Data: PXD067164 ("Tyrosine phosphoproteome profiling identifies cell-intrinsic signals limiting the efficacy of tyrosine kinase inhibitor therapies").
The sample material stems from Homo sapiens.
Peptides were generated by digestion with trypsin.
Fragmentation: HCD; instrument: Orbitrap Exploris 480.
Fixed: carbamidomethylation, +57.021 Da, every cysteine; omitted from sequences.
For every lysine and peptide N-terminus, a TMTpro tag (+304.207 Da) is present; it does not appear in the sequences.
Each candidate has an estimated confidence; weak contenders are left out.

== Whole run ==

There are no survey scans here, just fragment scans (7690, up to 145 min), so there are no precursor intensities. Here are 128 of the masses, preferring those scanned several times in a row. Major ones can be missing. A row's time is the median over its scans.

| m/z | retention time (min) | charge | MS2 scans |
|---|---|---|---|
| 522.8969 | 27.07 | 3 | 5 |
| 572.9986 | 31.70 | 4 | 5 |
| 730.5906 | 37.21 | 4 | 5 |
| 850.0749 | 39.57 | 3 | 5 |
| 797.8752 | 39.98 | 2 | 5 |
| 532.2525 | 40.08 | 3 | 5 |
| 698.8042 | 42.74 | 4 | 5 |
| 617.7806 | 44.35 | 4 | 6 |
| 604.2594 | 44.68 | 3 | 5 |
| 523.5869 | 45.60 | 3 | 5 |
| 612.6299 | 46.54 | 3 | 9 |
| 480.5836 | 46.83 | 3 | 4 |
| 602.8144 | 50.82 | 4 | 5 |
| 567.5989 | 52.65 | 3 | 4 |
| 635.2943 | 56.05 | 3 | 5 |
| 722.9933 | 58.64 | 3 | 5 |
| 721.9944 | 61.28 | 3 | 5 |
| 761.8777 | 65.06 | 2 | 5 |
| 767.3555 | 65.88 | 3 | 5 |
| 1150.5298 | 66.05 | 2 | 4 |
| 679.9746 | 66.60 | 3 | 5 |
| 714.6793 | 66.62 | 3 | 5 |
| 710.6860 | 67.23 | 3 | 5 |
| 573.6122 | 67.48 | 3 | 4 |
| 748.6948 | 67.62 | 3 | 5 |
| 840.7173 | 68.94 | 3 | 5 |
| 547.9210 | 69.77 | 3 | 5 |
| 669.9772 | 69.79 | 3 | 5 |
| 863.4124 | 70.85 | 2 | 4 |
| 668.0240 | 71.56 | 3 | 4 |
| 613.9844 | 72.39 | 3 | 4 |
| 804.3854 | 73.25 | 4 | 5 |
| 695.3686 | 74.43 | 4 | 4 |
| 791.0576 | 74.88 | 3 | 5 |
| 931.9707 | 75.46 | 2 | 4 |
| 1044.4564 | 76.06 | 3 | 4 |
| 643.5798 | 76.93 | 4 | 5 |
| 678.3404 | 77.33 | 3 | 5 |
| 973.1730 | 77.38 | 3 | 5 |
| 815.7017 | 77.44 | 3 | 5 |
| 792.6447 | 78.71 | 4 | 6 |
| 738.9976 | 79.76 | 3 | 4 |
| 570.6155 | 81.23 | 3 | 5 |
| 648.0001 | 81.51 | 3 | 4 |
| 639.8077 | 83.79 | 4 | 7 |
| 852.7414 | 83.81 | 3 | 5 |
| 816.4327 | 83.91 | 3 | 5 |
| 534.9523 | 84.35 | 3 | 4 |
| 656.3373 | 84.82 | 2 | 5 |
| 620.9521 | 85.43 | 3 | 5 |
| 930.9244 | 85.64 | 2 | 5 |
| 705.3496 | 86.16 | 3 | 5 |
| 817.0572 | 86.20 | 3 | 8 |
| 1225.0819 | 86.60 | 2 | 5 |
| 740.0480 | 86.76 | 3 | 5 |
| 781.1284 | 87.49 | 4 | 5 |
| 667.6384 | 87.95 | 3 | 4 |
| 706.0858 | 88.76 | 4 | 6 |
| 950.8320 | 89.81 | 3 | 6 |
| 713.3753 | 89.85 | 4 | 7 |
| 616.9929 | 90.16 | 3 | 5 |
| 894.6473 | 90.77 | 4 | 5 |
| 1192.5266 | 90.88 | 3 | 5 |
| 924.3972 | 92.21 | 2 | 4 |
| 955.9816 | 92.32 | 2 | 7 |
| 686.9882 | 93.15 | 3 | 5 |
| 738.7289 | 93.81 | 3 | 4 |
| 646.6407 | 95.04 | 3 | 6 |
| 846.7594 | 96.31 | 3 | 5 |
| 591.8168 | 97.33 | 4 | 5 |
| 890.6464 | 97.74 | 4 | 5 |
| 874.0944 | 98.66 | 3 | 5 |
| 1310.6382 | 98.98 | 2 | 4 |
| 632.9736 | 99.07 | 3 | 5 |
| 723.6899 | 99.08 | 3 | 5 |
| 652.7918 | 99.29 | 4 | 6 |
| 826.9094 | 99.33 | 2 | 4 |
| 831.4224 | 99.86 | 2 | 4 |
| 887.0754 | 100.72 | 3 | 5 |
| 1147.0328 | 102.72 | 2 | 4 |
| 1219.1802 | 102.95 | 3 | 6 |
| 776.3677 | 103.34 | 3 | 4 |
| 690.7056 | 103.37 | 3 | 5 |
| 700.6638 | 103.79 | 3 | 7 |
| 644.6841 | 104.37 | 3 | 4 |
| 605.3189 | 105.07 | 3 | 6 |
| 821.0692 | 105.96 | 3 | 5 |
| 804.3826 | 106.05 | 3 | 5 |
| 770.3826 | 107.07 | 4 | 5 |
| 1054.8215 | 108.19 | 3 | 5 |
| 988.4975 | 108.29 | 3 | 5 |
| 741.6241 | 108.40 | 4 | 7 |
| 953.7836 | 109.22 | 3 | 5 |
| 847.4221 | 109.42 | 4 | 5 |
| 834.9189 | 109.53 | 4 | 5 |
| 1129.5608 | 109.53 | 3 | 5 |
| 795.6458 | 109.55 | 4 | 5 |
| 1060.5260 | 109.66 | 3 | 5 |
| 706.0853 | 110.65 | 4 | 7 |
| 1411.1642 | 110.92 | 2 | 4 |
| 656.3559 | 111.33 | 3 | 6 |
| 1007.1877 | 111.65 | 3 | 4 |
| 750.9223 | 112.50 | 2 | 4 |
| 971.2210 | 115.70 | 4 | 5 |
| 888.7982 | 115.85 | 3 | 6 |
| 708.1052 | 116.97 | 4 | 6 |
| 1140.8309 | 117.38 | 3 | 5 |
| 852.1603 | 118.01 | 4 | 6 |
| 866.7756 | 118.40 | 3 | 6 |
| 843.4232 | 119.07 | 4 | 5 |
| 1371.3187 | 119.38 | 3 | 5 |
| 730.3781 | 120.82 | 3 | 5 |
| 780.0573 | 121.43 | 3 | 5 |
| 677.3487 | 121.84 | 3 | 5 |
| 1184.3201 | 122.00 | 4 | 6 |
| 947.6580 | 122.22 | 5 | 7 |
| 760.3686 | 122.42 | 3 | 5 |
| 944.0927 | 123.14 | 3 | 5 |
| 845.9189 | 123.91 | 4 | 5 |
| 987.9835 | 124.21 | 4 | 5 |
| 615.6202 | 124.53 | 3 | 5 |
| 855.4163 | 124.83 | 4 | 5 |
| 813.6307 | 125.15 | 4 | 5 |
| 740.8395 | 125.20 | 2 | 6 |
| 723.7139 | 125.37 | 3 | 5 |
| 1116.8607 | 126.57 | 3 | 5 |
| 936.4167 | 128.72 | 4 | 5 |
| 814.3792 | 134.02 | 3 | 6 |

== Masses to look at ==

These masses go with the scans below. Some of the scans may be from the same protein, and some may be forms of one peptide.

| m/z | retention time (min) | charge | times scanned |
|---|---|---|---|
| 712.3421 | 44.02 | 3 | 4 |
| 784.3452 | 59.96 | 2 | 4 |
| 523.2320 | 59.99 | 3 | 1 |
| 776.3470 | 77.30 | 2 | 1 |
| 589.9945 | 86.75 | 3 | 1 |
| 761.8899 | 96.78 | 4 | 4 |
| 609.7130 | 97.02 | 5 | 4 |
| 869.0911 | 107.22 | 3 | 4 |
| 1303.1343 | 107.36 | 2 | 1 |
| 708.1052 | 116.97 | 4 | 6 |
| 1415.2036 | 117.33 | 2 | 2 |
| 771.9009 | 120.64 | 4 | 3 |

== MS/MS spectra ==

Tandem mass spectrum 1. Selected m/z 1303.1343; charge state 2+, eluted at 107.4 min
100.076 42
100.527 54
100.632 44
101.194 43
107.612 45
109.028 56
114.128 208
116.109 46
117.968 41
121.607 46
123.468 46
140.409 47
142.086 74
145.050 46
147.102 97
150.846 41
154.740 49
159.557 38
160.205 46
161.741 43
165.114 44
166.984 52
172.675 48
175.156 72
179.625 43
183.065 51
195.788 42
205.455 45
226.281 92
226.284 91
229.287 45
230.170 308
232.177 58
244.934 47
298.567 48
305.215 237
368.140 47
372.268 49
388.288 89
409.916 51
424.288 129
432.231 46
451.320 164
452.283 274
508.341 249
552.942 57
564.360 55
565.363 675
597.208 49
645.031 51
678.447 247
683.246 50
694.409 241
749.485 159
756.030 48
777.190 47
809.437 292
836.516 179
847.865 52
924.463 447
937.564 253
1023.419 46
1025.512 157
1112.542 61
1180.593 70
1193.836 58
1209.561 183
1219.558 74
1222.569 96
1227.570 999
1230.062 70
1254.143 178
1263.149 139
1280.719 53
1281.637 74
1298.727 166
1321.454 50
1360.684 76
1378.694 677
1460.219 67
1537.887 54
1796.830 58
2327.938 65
Suggested sequence: FLEDDTSDPTY(ph)TSALGGK - 98%
Ion assignments:
y1	451.320
y2	508.341
y4	678.447
y5	749.485
y6	836.516
y7	937.564
y8	1180.593
y9	1281.637
y10	1378.694
y14	1796.830
b1	452.283
b2	565.363
b3	694.409
b4	809.437
b5	924.463
b6	1025.512
b7	1112.542
b8	1227.570
y10-H2O	1360.684
b8-H2O	1209.561
a1	424.288
precursor-H3PO4 2+	1254.143
cleaved tag	305.215

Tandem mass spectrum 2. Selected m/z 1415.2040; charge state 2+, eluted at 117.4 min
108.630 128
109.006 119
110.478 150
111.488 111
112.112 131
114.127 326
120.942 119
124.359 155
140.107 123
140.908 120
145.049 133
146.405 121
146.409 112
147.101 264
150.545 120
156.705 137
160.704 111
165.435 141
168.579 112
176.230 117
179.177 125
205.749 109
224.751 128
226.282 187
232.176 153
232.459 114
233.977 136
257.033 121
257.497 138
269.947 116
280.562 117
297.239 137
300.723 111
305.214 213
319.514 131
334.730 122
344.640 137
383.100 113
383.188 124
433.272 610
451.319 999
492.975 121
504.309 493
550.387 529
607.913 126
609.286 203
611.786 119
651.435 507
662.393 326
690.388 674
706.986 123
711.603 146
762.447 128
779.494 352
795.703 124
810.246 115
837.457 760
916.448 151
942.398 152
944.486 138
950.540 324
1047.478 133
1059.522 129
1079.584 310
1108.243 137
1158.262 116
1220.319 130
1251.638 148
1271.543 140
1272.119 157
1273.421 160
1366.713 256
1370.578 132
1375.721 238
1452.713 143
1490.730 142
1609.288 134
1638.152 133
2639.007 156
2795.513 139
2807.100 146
Suggested sequence: QAWFIENEEQEY(ph)VQTVK - 99%
Ion assignments:
y1	451.319
y2	550.387
y3	651.435
y4	779.494
b1	433.272
b2	504.309
b3	690.388
b4	837.457
b5	950.540
b6	1079.584
a3	662.393
cleaved tag	305.214

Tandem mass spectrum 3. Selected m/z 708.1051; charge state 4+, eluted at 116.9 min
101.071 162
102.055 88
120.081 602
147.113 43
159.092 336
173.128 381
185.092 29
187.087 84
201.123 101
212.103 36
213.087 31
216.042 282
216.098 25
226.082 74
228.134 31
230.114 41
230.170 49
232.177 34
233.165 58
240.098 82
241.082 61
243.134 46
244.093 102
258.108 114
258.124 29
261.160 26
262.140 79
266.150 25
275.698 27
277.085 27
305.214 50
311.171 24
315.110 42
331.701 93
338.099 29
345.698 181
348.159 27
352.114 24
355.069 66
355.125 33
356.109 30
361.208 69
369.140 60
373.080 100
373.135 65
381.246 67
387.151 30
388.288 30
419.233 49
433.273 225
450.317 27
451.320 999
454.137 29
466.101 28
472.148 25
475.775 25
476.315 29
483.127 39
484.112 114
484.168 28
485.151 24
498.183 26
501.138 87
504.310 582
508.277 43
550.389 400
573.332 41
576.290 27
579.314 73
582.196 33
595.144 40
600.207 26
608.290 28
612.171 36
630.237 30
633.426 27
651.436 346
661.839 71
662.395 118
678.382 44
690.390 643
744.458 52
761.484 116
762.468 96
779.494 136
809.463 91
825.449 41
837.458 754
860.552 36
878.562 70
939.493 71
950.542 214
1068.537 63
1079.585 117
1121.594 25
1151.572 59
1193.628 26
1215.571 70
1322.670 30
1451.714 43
Same neutral mass as scan 2, in a different charge state and at about the same time. Shared peaks include that scan's b3, b4, b5, b6, y1, y2, y3 and y4.
Suggested sequence: QAWFIENEEQEY(ph)VQTVK - 99%
Ion assignments:
y1	451.320
y2	550.389
y2 2+	275.698
y3	651.436
y4	779.494
y5	878.562
y6	1121.594
b1	433.273
b2	504.310
b3	690.390
b4	837.458
b5	950.542
b6	1079.585
b7	1193.628
b8	1322.670
b9	1451.714
y3-H2O	633.426
y4-H2O	761.484
y4-NH3	762.468
y4-H2O 2+	381.246
y5-H2O	860.552
a2	476.315
a3	662.395
a4	809.463
TV-CO internal	173.128
TV internal	201.123
QT-H2O internal	212.103
EN-CO internal	216.098
EN-H2O internal	226.082
VQ internal	228.134
QT internal	230.114
FI-CO internal	233.165
EQ-H2O internal	240.098
IE internal	243.134
EN internal	244.093
EQ internal	258.108
AW internal	258.124
FI internal	261.160
EY(ph)-H2O internal	355.069
ENE-H2O internal	355.125
EEQ-H2O internal	369.140
EY(ph) internal	373.080
ENE internal	373.135
EEQ internal	387.151
EY(ph)V-H2O internal	454.137
EY(ph)V internal	472.148
QEY(ph)-H2O internal	483.127
QEY(ph) internal	501.138
QEY(ph)V internal	600.207
Imm-Q	101.071
Imm-E	102.055
Imm-F	120.081
Imm-W	159.092
Imm-Y(ph)	216.042
cleaved tag	305.214

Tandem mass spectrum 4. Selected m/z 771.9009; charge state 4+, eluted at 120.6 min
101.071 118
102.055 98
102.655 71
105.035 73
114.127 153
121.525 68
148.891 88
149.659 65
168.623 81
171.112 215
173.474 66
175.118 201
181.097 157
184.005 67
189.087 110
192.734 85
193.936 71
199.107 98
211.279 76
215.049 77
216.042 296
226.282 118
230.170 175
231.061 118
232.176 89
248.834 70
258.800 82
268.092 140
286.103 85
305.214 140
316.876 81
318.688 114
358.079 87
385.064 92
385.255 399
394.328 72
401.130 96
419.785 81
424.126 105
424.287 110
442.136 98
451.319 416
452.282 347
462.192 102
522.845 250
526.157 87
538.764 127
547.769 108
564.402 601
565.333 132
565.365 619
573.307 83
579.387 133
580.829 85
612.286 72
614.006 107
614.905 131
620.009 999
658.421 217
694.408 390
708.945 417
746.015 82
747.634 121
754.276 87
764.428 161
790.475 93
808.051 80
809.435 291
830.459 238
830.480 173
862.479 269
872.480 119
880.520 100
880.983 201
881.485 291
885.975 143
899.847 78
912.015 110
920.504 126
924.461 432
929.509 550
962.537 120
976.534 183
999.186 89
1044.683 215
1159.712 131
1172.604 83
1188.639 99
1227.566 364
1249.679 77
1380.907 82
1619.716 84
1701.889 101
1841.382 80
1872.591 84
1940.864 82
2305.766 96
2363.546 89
Relative to scan 1, the neutral mass is about 479.32 Da heavier. Recurring here: scan 1's b1, b2, b3, b4, b5 and b8.
Suggested sequence: FLEDDTSDPTY(ph)TSALGGKIPIR - 90%; FLEDDTSDPT(ph)YTSALGGKIPIR - 5%
The peaks do not settle the modification site.
Ion assignments, assuming the first:
y1	175.118
y3	385.255
y7	1044.683
y7 2+	522.845
y8 2+	579.387
y9 2+	614.905
y10 2+	658.421
y11 2+	708.945
y12 2+	830.459
y13 2+	880.983
y14 2+	929.509
y14 3+	620.009
b1	452.282
b2	565.365
b3	694.408
b4	809.435
b5	924.461
b8	1227.566
y14-H2O 2+	920.504
a1	424.287
LG internal	171.112
PT-H2O internal	181.097
TS internal	189.087
PT internal	199.107
DD internal	231.061
PTY(ph)-H2O internal	424.126
PTY(ph) internal	442.136
Imm-E	102.055
Imm-Y(ph)	216.042
cleaved tag	305.214
y13 2+ isotope	881.485

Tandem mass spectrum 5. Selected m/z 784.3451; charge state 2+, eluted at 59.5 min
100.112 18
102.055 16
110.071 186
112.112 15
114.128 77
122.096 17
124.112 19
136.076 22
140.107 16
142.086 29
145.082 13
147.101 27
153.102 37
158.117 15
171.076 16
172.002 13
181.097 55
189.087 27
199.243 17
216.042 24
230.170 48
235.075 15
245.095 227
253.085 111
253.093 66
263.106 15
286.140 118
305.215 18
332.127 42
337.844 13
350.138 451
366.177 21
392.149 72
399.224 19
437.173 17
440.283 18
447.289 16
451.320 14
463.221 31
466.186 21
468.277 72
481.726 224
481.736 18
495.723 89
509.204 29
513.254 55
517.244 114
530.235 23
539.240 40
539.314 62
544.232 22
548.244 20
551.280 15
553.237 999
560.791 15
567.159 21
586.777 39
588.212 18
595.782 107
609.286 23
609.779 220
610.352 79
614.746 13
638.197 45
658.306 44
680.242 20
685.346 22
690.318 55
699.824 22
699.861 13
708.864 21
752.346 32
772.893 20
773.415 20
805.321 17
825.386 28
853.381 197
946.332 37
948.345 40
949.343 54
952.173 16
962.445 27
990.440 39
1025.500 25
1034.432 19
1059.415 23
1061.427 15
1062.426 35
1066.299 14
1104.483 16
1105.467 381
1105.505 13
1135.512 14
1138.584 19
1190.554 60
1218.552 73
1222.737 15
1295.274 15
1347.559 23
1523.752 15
Suggested sequence: YAAY(ph)HDLPM(ox)S - 99%
Ion assignments:
y2	253.085
y3	350.138
y4	463.221
b1	468.277
b2	539.314
b3	610.352
b4	853.381
b5	990.440
b5 2+	495.723
b6	1105.467
b6 2+	553.237
b7	1218.552
b7 2+	609.779
b8 2+	658.306
y2-CH4SO	189.087
y2-H2O	235.075
y3-CH4SO	286.140
y3-H2O	332.127
y4-CH4SO	399.224
b6-H2O 2+	544.232
a1	440.283
a4	825.386
a5	962.445
a7	1190.554
precursor-CH4SO 2+	752.346
PM(ox) internal	245.095
HD internal	253.093
HDL internal	366.177
AY(ph)HD internal	567.159
Imm-H	110.071
Imm-Y	136.076
Imm-Y(ph)	216.042
cleaved tag	305.215

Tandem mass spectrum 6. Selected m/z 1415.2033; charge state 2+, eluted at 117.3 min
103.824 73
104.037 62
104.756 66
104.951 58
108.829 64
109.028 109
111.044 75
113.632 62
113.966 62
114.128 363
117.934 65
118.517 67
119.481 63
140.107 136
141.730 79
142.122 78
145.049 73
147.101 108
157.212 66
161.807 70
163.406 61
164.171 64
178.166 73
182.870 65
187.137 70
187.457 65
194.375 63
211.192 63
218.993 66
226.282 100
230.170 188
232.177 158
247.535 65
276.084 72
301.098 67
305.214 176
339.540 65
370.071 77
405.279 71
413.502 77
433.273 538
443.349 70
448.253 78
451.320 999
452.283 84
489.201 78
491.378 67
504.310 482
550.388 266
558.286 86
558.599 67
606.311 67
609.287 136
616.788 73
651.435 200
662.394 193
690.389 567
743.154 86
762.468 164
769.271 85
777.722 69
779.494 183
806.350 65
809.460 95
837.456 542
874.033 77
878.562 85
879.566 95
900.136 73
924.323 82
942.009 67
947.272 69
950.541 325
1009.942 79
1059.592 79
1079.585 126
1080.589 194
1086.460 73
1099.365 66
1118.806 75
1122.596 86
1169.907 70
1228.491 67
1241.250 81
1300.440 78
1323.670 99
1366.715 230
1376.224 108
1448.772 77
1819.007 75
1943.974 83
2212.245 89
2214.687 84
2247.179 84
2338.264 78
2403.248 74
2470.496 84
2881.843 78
Same neutral mass as scan 3, at another charge and at about the same time. Recurring here: that scan's b4, b5, b6, y1, y2, y3, y4 and y5.
Suggested sequence: QAWFIENEEQEY(ph)VQTVK - 99%
Ion assignments:
y1	451.320
y2	550.388
y3	651.435
y4	779.494
y5	878.562
b1	433.273
b2	504.310
b3	690.389
b4	837.456
b5	950.541
b6	1079.585
y4-NH3	762.468
a1	405.279
a3	662.394
a4	809.460
cleaved tag	305.214
y5 isotope	879.566

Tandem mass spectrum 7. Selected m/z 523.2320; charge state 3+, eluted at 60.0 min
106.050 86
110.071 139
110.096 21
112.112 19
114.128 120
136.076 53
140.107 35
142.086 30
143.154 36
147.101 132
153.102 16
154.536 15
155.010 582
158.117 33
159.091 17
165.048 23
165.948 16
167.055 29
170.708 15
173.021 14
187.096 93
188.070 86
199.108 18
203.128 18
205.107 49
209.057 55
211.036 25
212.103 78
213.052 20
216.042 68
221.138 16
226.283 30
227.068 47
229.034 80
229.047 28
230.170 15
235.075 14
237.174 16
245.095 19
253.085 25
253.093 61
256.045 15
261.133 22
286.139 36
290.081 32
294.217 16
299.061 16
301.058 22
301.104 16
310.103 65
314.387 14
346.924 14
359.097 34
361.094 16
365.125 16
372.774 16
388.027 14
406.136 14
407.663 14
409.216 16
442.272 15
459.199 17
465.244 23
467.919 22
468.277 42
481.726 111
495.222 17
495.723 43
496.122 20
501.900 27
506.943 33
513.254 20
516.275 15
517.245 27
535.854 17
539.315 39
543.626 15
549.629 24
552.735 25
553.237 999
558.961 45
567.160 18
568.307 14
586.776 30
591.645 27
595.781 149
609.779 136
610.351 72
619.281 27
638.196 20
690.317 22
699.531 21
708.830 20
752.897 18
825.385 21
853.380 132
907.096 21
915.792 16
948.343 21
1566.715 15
Same neutral mass as scan 5, in a different charge state and at about the same time. The peaks in common include scan 5's b1, b2, b3, b4, b5 2+, b6 2+, b7 2+ and y2.
Suggested sequence: YAAY(ph)HDLPM(ox)S - 99%
Ion assignments:
y1	106.050
y2	253.085
b1	468.277
b2	539.315
b3	610.351
b4	853.380
b5 2+	495.723
b6 2+	553.237
b7 2+	609.779
y2-H2O	235.075
y3-CH4SO	286.139
a4	825.385
precursor-CH4SO 3+	501.900
Y(ph)HD internal	496.122
AY(ph)HD internal	567.160
Imm-H	110.071
Imm-Y	136.076
Imm-Y(ph)	216.042

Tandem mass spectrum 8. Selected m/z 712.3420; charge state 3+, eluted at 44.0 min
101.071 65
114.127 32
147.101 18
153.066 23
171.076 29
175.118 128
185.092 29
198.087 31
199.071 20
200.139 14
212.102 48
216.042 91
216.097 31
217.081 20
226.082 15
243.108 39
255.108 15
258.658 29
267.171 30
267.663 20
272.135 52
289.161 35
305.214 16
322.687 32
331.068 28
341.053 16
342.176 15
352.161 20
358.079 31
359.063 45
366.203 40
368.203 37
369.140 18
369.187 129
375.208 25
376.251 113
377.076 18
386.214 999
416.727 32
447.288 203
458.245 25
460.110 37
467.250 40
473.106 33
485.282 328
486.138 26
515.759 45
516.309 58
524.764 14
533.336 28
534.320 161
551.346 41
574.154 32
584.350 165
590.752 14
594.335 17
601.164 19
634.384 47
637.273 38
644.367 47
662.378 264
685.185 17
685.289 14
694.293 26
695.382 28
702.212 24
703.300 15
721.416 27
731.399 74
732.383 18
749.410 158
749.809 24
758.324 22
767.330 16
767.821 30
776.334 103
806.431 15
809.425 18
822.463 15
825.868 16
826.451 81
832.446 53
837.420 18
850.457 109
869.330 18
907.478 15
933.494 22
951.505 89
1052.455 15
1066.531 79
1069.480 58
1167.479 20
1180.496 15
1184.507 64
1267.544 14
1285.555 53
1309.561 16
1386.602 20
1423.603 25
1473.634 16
Suggested sequence: AASQSTTDY(ph)NQVVPNR - 99%
Ion assignments:
y1	175.118
y2	289.161
y3	386.214
y4	485.282
y5	584.350
y7	826.451
y8	1069.480
y9	1184.507
y10	1285.555
y11	1386.602
y12	1473.634
b1	376.251
b2	447.288
b3	534.320
b4	662.378
b5	749.410
b6	850.457
b7	951.505
b8	1066.531
b9	1309.561
b10	1423.603
y2-NH3	272.135
y3-H2O	368.203
y3-NH3	369.187
y6-NH3	695.382
y7-NH3	809.425
y8-NH3	1052.455
y9-NH3	1167.479
y10-H2O	1267.544
y11-NH3 2+	685.289
b3-H2O	516.309
b4-H2O	644.367
b5-H2O	731.399
b5-NH3	732.383
b6-H2O	832.446
b7-H2O	933.494
a4	634.384
a5	721.416
a6	822.463
SQ-H2O internal	198.087
TD-H2O internal	199.071
PN internal	212.102
SQ internal	216.097
TD internal	217.081
NQ internal	243.108
DY(ph)-CO internal	331.068
NQV internal	342.176
Y(ph)N internal	358.079
DY(ph) internal	359.063
TDY(ph) internal	460.110
DY(ph)N internal	473.106
Y(ph)NQ internal	486.138
TDY(ph)N internal	574.154
DY(ph)NQ internal	601.164
Imm-Q	101.071
Imm-Y(ph)	216.042
cleaved tag	305.214

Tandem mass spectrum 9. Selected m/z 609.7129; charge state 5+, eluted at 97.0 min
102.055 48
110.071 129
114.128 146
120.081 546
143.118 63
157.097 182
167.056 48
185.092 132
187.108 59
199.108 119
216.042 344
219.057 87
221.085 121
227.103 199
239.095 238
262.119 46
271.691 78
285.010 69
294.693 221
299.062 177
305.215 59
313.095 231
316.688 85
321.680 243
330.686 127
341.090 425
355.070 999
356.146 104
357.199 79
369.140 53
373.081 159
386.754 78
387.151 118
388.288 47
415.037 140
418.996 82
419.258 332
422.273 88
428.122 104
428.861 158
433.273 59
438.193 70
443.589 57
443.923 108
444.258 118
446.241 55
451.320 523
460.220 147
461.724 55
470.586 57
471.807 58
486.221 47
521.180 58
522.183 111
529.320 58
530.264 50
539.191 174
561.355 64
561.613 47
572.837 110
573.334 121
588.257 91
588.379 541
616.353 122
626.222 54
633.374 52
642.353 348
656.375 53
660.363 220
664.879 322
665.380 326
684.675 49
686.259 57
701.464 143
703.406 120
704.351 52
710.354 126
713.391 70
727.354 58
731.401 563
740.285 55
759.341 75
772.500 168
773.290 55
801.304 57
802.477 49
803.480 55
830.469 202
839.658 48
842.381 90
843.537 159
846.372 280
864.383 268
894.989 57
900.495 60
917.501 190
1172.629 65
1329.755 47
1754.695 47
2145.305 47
Suggested sequence: GGPGSAVSPY(ph)PTFNPSSDVAALHK - 90%; GGPGSAVSPYPT(ph)FNPSSDVAALHK - 10%
The peaks do not settle the modification site.
Ion assignments, assuming the first:
y1	451.320
y2	588.379
y2 2+	294.693
y3	701.464
y4	772.500
y4 2+	386.754
y5	843.537
y5 2+	422.273
y6 2+	471.807
y7 2+	529.320
y8 2+	572.837
y9 2+	616.353
y10 2+	664.879
y10 3+	443.589
b2	419.258
b4	573.334
b5	660.363
b6	731.401
b7	830.469
b8	917.501
b5-H2O	642.353
b6-H2O	713.391
a6	703.406
a7	802.477
PSSD internal	387.151
SPY(ph) internal	428.122
PTFN internal	460.220
PSSDV internal	486.221
PY(ph)PT internal	539.191
PY(ph)PTF internal	686.259
Imm-H	110.071
Imm-F	120.081
Imm-Y(ph)	216.042
cleaved tag	305.215
y10 2+ isotope	665.380

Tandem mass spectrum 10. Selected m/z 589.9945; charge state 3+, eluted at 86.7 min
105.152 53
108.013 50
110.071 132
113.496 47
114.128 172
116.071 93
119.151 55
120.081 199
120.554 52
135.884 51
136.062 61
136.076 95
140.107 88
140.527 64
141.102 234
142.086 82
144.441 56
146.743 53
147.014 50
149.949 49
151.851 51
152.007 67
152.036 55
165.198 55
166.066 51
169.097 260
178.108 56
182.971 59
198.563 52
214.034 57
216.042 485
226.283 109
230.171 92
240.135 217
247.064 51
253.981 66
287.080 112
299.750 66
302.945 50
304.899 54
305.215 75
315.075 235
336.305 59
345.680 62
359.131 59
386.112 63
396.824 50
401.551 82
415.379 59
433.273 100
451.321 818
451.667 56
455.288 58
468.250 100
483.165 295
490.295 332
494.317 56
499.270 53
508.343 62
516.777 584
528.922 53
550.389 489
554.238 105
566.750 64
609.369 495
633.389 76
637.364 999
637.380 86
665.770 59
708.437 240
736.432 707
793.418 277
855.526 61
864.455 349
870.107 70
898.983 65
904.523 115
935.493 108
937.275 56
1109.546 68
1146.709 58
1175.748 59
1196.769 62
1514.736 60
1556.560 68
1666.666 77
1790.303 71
Suggested sequence: QGFVPAAY(ph)VK - 99%
Ion assignments:
y1	451.321
y2	550.389
y3	793.418
y4	864.455
y5	935.493
y5 2+	468.250
y6 2+	516.777
b1	433.273
b2	490.295
b3	637.364
b4	736.432
b6	904.523
a3	609.369
a4	708.437
PA-CO internal	141.102
PA internal	169.097
PAA internal	240.135
AY(ph)-CO internal	287.080
AY(ph) internal	315.075
AAY(ph) internal	386.112
PAAY(ph) internal	483.165
Imm-F	120.081
Imm-Y	136.076
Imm-Y(ph)	216.042
cleaved tag	305.215

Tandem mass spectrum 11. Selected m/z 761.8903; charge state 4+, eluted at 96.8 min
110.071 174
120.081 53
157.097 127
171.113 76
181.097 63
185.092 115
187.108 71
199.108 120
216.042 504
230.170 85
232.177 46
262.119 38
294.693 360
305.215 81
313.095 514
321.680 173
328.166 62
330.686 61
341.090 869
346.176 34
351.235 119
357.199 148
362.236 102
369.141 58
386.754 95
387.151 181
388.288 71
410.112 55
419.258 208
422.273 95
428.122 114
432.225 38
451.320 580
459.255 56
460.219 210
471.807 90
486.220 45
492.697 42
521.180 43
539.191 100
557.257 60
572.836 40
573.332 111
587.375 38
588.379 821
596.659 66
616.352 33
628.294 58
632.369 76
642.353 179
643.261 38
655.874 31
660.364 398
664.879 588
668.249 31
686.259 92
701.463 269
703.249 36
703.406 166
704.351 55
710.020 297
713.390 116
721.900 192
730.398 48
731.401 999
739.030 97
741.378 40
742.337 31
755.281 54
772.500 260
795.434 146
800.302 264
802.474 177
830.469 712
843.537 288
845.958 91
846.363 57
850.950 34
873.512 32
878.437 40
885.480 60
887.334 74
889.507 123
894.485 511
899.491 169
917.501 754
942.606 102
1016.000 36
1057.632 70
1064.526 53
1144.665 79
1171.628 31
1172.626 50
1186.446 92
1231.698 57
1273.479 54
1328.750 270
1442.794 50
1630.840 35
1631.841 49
The same neutral mass as scan 9, in a different charge state and at about the same time. Shared peaks include that scan's y4, y4 2+, y5, y5 2+, y6 2+, y8 2+, y9 2+ and y10 2+.
Suggested sequence: GGPGSAVSPY(ph)PTFNPSSDVAALHK - 99%
Ion assignments:
y1	451.320
y2	588.379
y2 2+	294.693
y3	701.463
y3 2+	351.235
y4	772.500
y4 2+	386.754
y5	843.537
y5 2+	422.273
y6	942.606
y6 2+	471.807
y7	1057.632
y8	1144.665
y8 2+	572.836
y9	1231.698
y9 2+	616.352
y10	1328.750
y10 2+	664.879
y11	1442.794
y11 2+	721.900
y12 2+	795.434
y13 2+	845.958
y14 2+	894.485
y14 3+	596.659
y15 2+	1016.000
y16 2+	1064.526
y16 3+	710.020
y17 3+	739.030
b1	362.236
b2	419.258
b4	573.332
b5	660.364
b6	731.401
b7	830.469
b8	917.501
y10-H2O 2+	655.874
y14-H2O 2+	885.480
b5-H2O	642.353
b6-H2O	713.390
b8-H2O	899.491
a5	632.369
a6	703.406
a7	802.474
a8	889.507
SP-CO internal	157.097
AV internal	171.113
PT-H2O internal	181.097
SP internal	185.092
VS internal	187.108
PT internal	199.108
FN internal	262.119
PY(ph)-CO internal	313.095
PTF-H2O internal	328.166
PY(ph) internal	341.090
PTF internal	346.176
PSSD internal	387.151
SPY(ph)-H2O internal	410.112
SPY(ph) internal	428.122
PTFN internal	460.219
PSSDV internal	486.220
PY(ph)PT internal	539.191
PSSDVA internal	557.257
PY(ph)PTF internal	686.259
PY(ph)PTFN internal	800.302
Imm-H	110.071
Imm-F	120.081
Imm-Y(ph)	216.042
cleaved tag	305.215

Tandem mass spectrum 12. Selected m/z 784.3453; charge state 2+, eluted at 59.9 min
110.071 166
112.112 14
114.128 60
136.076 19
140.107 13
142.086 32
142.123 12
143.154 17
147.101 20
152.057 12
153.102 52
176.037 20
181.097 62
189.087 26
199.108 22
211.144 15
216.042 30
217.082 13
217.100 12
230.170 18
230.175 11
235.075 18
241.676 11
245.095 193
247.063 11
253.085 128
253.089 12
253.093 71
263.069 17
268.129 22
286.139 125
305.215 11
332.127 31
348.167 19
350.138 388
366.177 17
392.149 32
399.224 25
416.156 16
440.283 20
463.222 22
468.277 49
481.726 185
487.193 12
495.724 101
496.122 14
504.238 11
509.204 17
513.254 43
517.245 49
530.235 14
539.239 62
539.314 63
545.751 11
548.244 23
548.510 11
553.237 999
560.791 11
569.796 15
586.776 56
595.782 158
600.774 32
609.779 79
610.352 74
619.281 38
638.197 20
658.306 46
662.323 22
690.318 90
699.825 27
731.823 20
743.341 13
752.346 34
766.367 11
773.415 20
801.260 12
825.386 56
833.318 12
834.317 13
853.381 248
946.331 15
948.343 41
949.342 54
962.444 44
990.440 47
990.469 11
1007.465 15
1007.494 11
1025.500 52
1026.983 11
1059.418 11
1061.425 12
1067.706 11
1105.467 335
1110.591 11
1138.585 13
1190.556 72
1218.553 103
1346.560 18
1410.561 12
Same precursor as scan 5 and at about the same time. Shared peaks include scan 5's b6, b6 2+, b7, b7 2+, b8 2+, y2, y3 and y4.
Suggested sequence: YAAY(ph)HDLPM(ox)S - 90%; Y(ph)AAYHDLPM(ox)S - 5%
The peaks do not settle the modification site.
Ion assignments, assuming the first:
y2	253.085
y3	350.138
y4	463.222
b1	468.277
b2	539.314
b3	610.352
b4	853.381
b5	990.440
b5 2+	495.724
b6	1105.467
b6 2+	553.237
b7	1218.553
b7 2+	609.779
b8 2+	658.306
b9 2+	731.823
y2-CH4SO	189.087
y2-H2O	235.075
y3-CH4SO	286.139
y3-H2O	332.127
y4-CH4SO	399.224
b7-H2O 2+	600.774
a1	440.283
a4	825.386
a5	962.444
a7	1190.556
precursor-CH4SO 2+	752.346
LP internal	211.144
PM(ox)-CO internal	217.100
PM(ox) internal	245.095
HD internal	253.093
HDL internal	366.177
Y(ph)HD internal	496.122
Imm-H	110.071
Imm-Y	136.076
Imm-Y(ph)	216.042
cleaved tag	305.215

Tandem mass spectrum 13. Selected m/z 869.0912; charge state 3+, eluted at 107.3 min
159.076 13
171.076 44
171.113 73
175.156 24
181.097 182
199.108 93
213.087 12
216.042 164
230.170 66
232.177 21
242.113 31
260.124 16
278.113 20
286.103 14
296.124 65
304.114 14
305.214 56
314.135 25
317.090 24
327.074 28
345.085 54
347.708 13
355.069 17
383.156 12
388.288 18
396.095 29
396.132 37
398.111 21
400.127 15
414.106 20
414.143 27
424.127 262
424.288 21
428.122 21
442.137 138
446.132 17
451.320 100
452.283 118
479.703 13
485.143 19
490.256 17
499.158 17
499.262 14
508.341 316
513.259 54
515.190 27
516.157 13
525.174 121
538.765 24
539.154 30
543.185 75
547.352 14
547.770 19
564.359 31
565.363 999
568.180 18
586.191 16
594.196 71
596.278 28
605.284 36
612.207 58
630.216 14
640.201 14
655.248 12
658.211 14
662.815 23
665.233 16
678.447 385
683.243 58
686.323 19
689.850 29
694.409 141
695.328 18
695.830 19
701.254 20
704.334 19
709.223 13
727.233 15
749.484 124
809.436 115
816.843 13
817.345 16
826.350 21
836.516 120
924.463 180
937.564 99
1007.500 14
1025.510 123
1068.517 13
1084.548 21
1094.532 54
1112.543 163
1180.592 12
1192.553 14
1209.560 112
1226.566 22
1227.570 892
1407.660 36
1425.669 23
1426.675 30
Same neutral mass as scan 1, at another charge and at about the same time. Shared peaks include scan 1's b8, y1, y2, y4, y5, y6, y7 and y8.
Suggested sequence: FLEDDTSDPTY(ph)TSALGGK - 98%
Ion assignments:
y1	451.320
y2	508.341
y4	678.447
y5	749.484
y6	836.516
y7	937.564
y8	1180.592
y10 2+	689.850
b1	452.283
b2	565.363
b3	694.409
b4	809.436
b5	924.463
b6	1025.510
b7	1112.543
b8	1227.570
b10	1425.669
b2-H2O	547.352
b6-H2O	1007.500
b7-H2O	1094.532
b8-H2O	1209.560
b10-H2O	1407.660
a1	424.288
a7	1084.548
SA internal	159.076
LG internal	171.113
PT-H2O internal	181.097
PT internal	199.108
DP internal	213.087
TSA-H2O internal	242.113
TSA internal	260.124
DTS-H2O internal	286.103
DPT-H2O internal	296.124
DTS internal	304.114
DPT internal	314.135
TY(ph)-CO internal	317.090
TY(ph)-H2O internal	327.074
TY(ph) internal	345.085
PTY(ph)-H2O internal	424.127
TY(ph)T-H2O internal	428.122
PTY(ph) internal	442.137
TY(ph)T internal	446.132
PTY(ph)T internal	543.185
PTY(ph)TS internal	630.216
PTY(ph)TSA internal	701.254
Imm-Y(ph)	216.042
cleaved tag	305.214
b10 isotope	1426.675

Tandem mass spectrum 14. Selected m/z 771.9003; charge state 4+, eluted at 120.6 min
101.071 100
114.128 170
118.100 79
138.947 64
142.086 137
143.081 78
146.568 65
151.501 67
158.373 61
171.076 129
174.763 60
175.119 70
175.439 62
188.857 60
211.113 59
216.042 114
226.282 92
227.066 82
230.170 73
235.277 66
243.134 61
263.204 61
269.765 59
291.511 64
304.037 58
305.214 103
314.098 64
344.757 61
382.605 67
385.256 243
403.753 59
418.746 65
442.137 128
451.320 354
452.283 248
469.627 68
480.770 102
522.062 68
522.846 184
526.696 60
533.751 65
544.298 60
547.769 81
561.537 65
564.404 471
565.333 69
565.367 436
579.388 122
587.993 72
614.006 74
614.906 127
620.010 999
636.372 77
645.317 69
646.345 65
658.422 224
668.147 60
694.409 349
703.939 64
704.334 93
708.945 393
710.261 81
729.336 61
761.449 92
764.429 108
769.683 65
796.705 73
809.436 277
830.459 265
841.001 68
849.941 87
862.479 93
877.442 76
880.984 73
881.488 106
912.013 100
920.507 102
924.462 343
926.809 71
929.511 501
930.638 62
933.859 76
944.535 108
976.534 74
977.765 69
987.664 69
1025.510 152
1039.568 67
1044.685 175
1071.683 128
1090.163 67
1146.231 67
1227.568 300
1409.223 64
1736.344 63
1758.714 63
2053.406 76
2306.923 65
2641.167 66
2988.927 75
The same precursor as scan 4 and at about the same time. Shared peaks include scan 4's y8 2+, y9 2+, y10 2+, y11 2+, y12 2+, y13 2+, y14 2+ and y14 3+.
Suggested sequence: FLEDDTSDPTY(ph)TSALGGKIPIR - 98%
Ion assignments:
y1	175.119
y3	385.256
y5	930.638
y6	987.664
y7	1044.685
y7 2+	522.846
y8 2+	579.388
y9 2+	614.906
y10 2+	658.422
y11 2+	708.945
y12 2+	830.459
y13 2+	880.984
y14 2+	929.511
y14 3+	620.010
b1	452.283
b2	565.367
b3	694.409
b4	809.436
b5	924.462
b6	1025.510
b8	1227.568
y14-H2O 2+	920.507
LE internal	243.134
PTY(ph) internal	442.137
Imm-Y(ph)	216.042
cleaved tag	305.214
y13 2+ isotope	881.488

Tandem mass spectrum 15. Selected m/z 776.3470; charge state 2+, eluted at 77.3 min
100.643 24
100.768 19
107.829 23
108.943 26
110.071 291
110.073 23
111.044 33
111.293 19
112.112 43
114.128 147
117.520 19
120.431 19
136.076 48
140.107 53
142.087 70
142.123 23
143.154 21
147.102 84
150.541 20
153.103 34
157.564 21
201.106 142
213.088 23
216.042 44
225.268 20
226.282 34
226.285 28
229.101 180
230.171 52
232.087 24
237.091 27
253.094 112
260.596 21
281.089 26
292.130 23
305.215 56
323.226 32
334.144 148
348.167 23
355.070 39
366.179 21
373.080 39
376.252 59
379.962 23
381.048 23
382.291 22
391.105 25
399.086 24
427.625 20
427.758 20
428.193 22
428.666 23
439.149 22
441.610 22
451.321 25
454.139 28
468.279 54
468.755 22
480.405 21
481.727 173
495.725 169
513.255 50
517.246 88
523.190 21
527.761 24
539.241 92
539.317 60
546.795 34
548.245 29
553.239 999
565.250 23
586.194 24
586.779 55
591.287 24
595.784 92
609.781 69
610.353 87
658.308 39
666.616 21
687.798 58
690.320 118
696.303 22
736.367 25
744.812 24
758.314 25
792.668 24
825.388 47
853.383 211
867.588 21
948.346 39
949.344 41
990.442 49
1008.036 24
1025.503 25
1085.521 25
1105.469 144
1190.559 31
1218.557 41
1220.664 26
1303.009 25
Compared with scan 7, the neutral mass is about 15.99 Da lighter. Shared peaks include scan 7's b1, b2, b3, b4, b5 2+, b6 2+ and b7 2+. Shifted by that mass: that scan's y2 to 237.091.
Suggested sequence: YAAY(ph)HDLPMS - 98%
Ion assignments:
y2	237.091
y3	334.144
b1	468.279
b2	539.317
b3	610.353
b4	853.383
b5	990.442
b5 2+	495.725
b6	1105.469
b6 2+	553.239
b7	1218.557
b7 2+	609.781
b8 2+	658.308
a4	825.388
a7	1190.559
PM-CO internal	201.106
PM internal	229.101
HD internal	253.094
HDL internal	366.179
Imm-H	110.071
Imm-Y	136.076
Imm-Y(ph)	216.042
cleaved tag	305.215

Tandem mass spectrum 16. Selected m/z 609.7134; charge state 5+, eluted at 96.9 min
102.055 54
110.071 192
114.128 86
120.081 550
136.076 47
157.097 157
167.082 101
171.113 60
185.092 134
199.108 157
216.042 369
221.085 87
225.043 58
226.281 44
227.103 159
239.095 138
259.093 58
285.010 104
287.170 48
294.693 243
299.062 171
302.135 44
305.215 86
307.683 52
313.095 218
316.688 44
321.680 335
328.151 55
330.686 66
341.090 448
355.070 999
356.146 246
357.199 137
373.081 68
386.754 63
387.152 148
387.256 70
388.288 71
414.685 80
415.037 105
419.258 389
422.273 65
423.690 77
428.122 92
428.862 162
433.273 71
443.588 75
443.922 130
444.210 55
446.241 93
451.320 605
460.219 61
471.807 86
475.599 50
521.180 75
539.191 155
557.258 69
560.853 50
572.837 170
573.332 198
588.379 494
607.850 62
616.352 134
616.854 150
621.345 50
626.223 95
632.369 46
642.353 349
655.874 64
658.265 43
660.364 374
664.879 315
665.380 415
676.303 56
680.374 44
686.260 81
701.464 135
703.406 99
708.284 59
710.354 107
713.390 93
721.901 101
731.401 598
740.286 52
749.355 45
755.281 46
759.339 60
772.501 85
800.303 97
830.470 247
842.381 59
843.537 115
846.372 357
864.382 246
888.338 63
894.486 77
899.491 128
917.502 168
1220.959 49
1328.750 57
The same neutral mass as scan 11, in a different charge state and at about the same time. The peaks in common include that scan's y5 2+, y6 2+, y8 2+, y9 2+, y10, y10 2+, y11 2+ and y14 2+.
Suggested sequence: GGPGSAVSPY(ph)PTFNPSSDVAALHK - 95%
Ion assignments:
y1	451.320
y2	588.379
y2 2+	294.693
y3	701.464
y4	772.501
y4 2+	386.754
y5	843.537
y5 2+	422.273
y6 2+	471.807
y8 2+	572.837
y9 2+	616.352
y10	1328.750
y10 2+	664.879
y10 3+	443.588
y11 2+	721.901
y14 2+	894.486
b2	419.258
b4	573.332
b5	660.364
b6	731.401
b7	830.470
b8	917.502
y10-H2O 2+	655.874
b5-H2O	642.353
b6-H2O	713.390
b8-H2O	899.491
a5	632.369
a6	703.406
SP-CO internal	157.097
SP-H2O internal	167.082
AV internal	171.113
SP internal	185.092
PT internal	199.108
SDV internal	302.135
PY(ph)-CO internal	313.095
PY(ph) internal	341.090
PSSD internal	387.152
SPY(ph) internal	428.122
PTFN internal	460.219
PY(ph)PT internal	539.191
PSSDVA internal	557.258
PY(ph)PTF internal	686.260
PY(ph)PTFN internal	800.303
Imm-H	110.071
Imm-F	120.081
Imm-Y	136.076
Imm-Y(ph)	216.042
cleaved tag	305.215
y9 2+ isotope	616.854
y10 2+ isotope	665.380

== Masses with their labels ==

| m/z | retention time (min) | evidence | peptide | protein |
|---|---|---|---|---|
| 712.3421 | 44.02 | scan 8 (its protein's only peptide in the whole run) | AASQSTTDY(ph)NQVVPNR | ARHGAP21 (rests on one peptide) |
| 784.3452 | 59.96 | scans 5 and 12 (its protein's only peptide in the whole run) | YAAY(ph)HDLPM(ox)S | DERA (rests on one peptide) |
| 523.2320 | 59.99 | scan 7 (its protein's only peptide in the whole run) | YAAY(ph)HDLPM(ox)S | DERA (rests on one peptide) |
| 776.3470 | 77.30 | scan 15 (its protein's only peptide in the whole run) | YAAY(ph)HDLPMS | DERA (rests on one peptide) |
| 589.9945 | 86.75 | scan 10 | QGFVPAAY(ph)VK | SPTAN1 |
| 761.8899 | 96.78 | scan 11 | GGPGSAVSPY(ph)PTFNPSSDVAALHK | ANXA1 |
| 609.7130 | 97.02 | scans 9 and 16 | GGPGSAVSPY(ph)PTFNPSSDVAALHK | ANXA1 |
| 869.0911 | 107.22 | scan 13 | FLEDDTSDPTY(ph)TSALGGK | EPHB2 |
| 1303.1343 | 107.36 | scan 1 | FLEDDTSDPTY(ph)TSALGGK | EPHB2 |
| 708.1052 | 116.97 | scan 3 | QAWFIENEEQEY(ph)VQTVK | ANXA1 |
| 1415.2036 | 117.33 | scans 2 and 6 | QAWFIENEEQEY(ph)VQTVK | ANXA1 |
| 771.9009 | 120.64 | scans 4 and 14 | FLEDDTSDPTY(ph)TSALGGKIPIR | EPHB2 |

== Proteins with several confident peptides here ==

- Scans 1, 4, 13 and 14: 2 peptides of Ephrin type-B receptor 2 (EPHB2, P29323). These scans cover residues 770-791 of its 1055 residues.
- Scans 2, 3, 6, 9, 11 and 16: 2 peptides of Annexin A1 (ANXA1, P04083). These scans cover residues 10-26 and 30-53 of its 346 residues.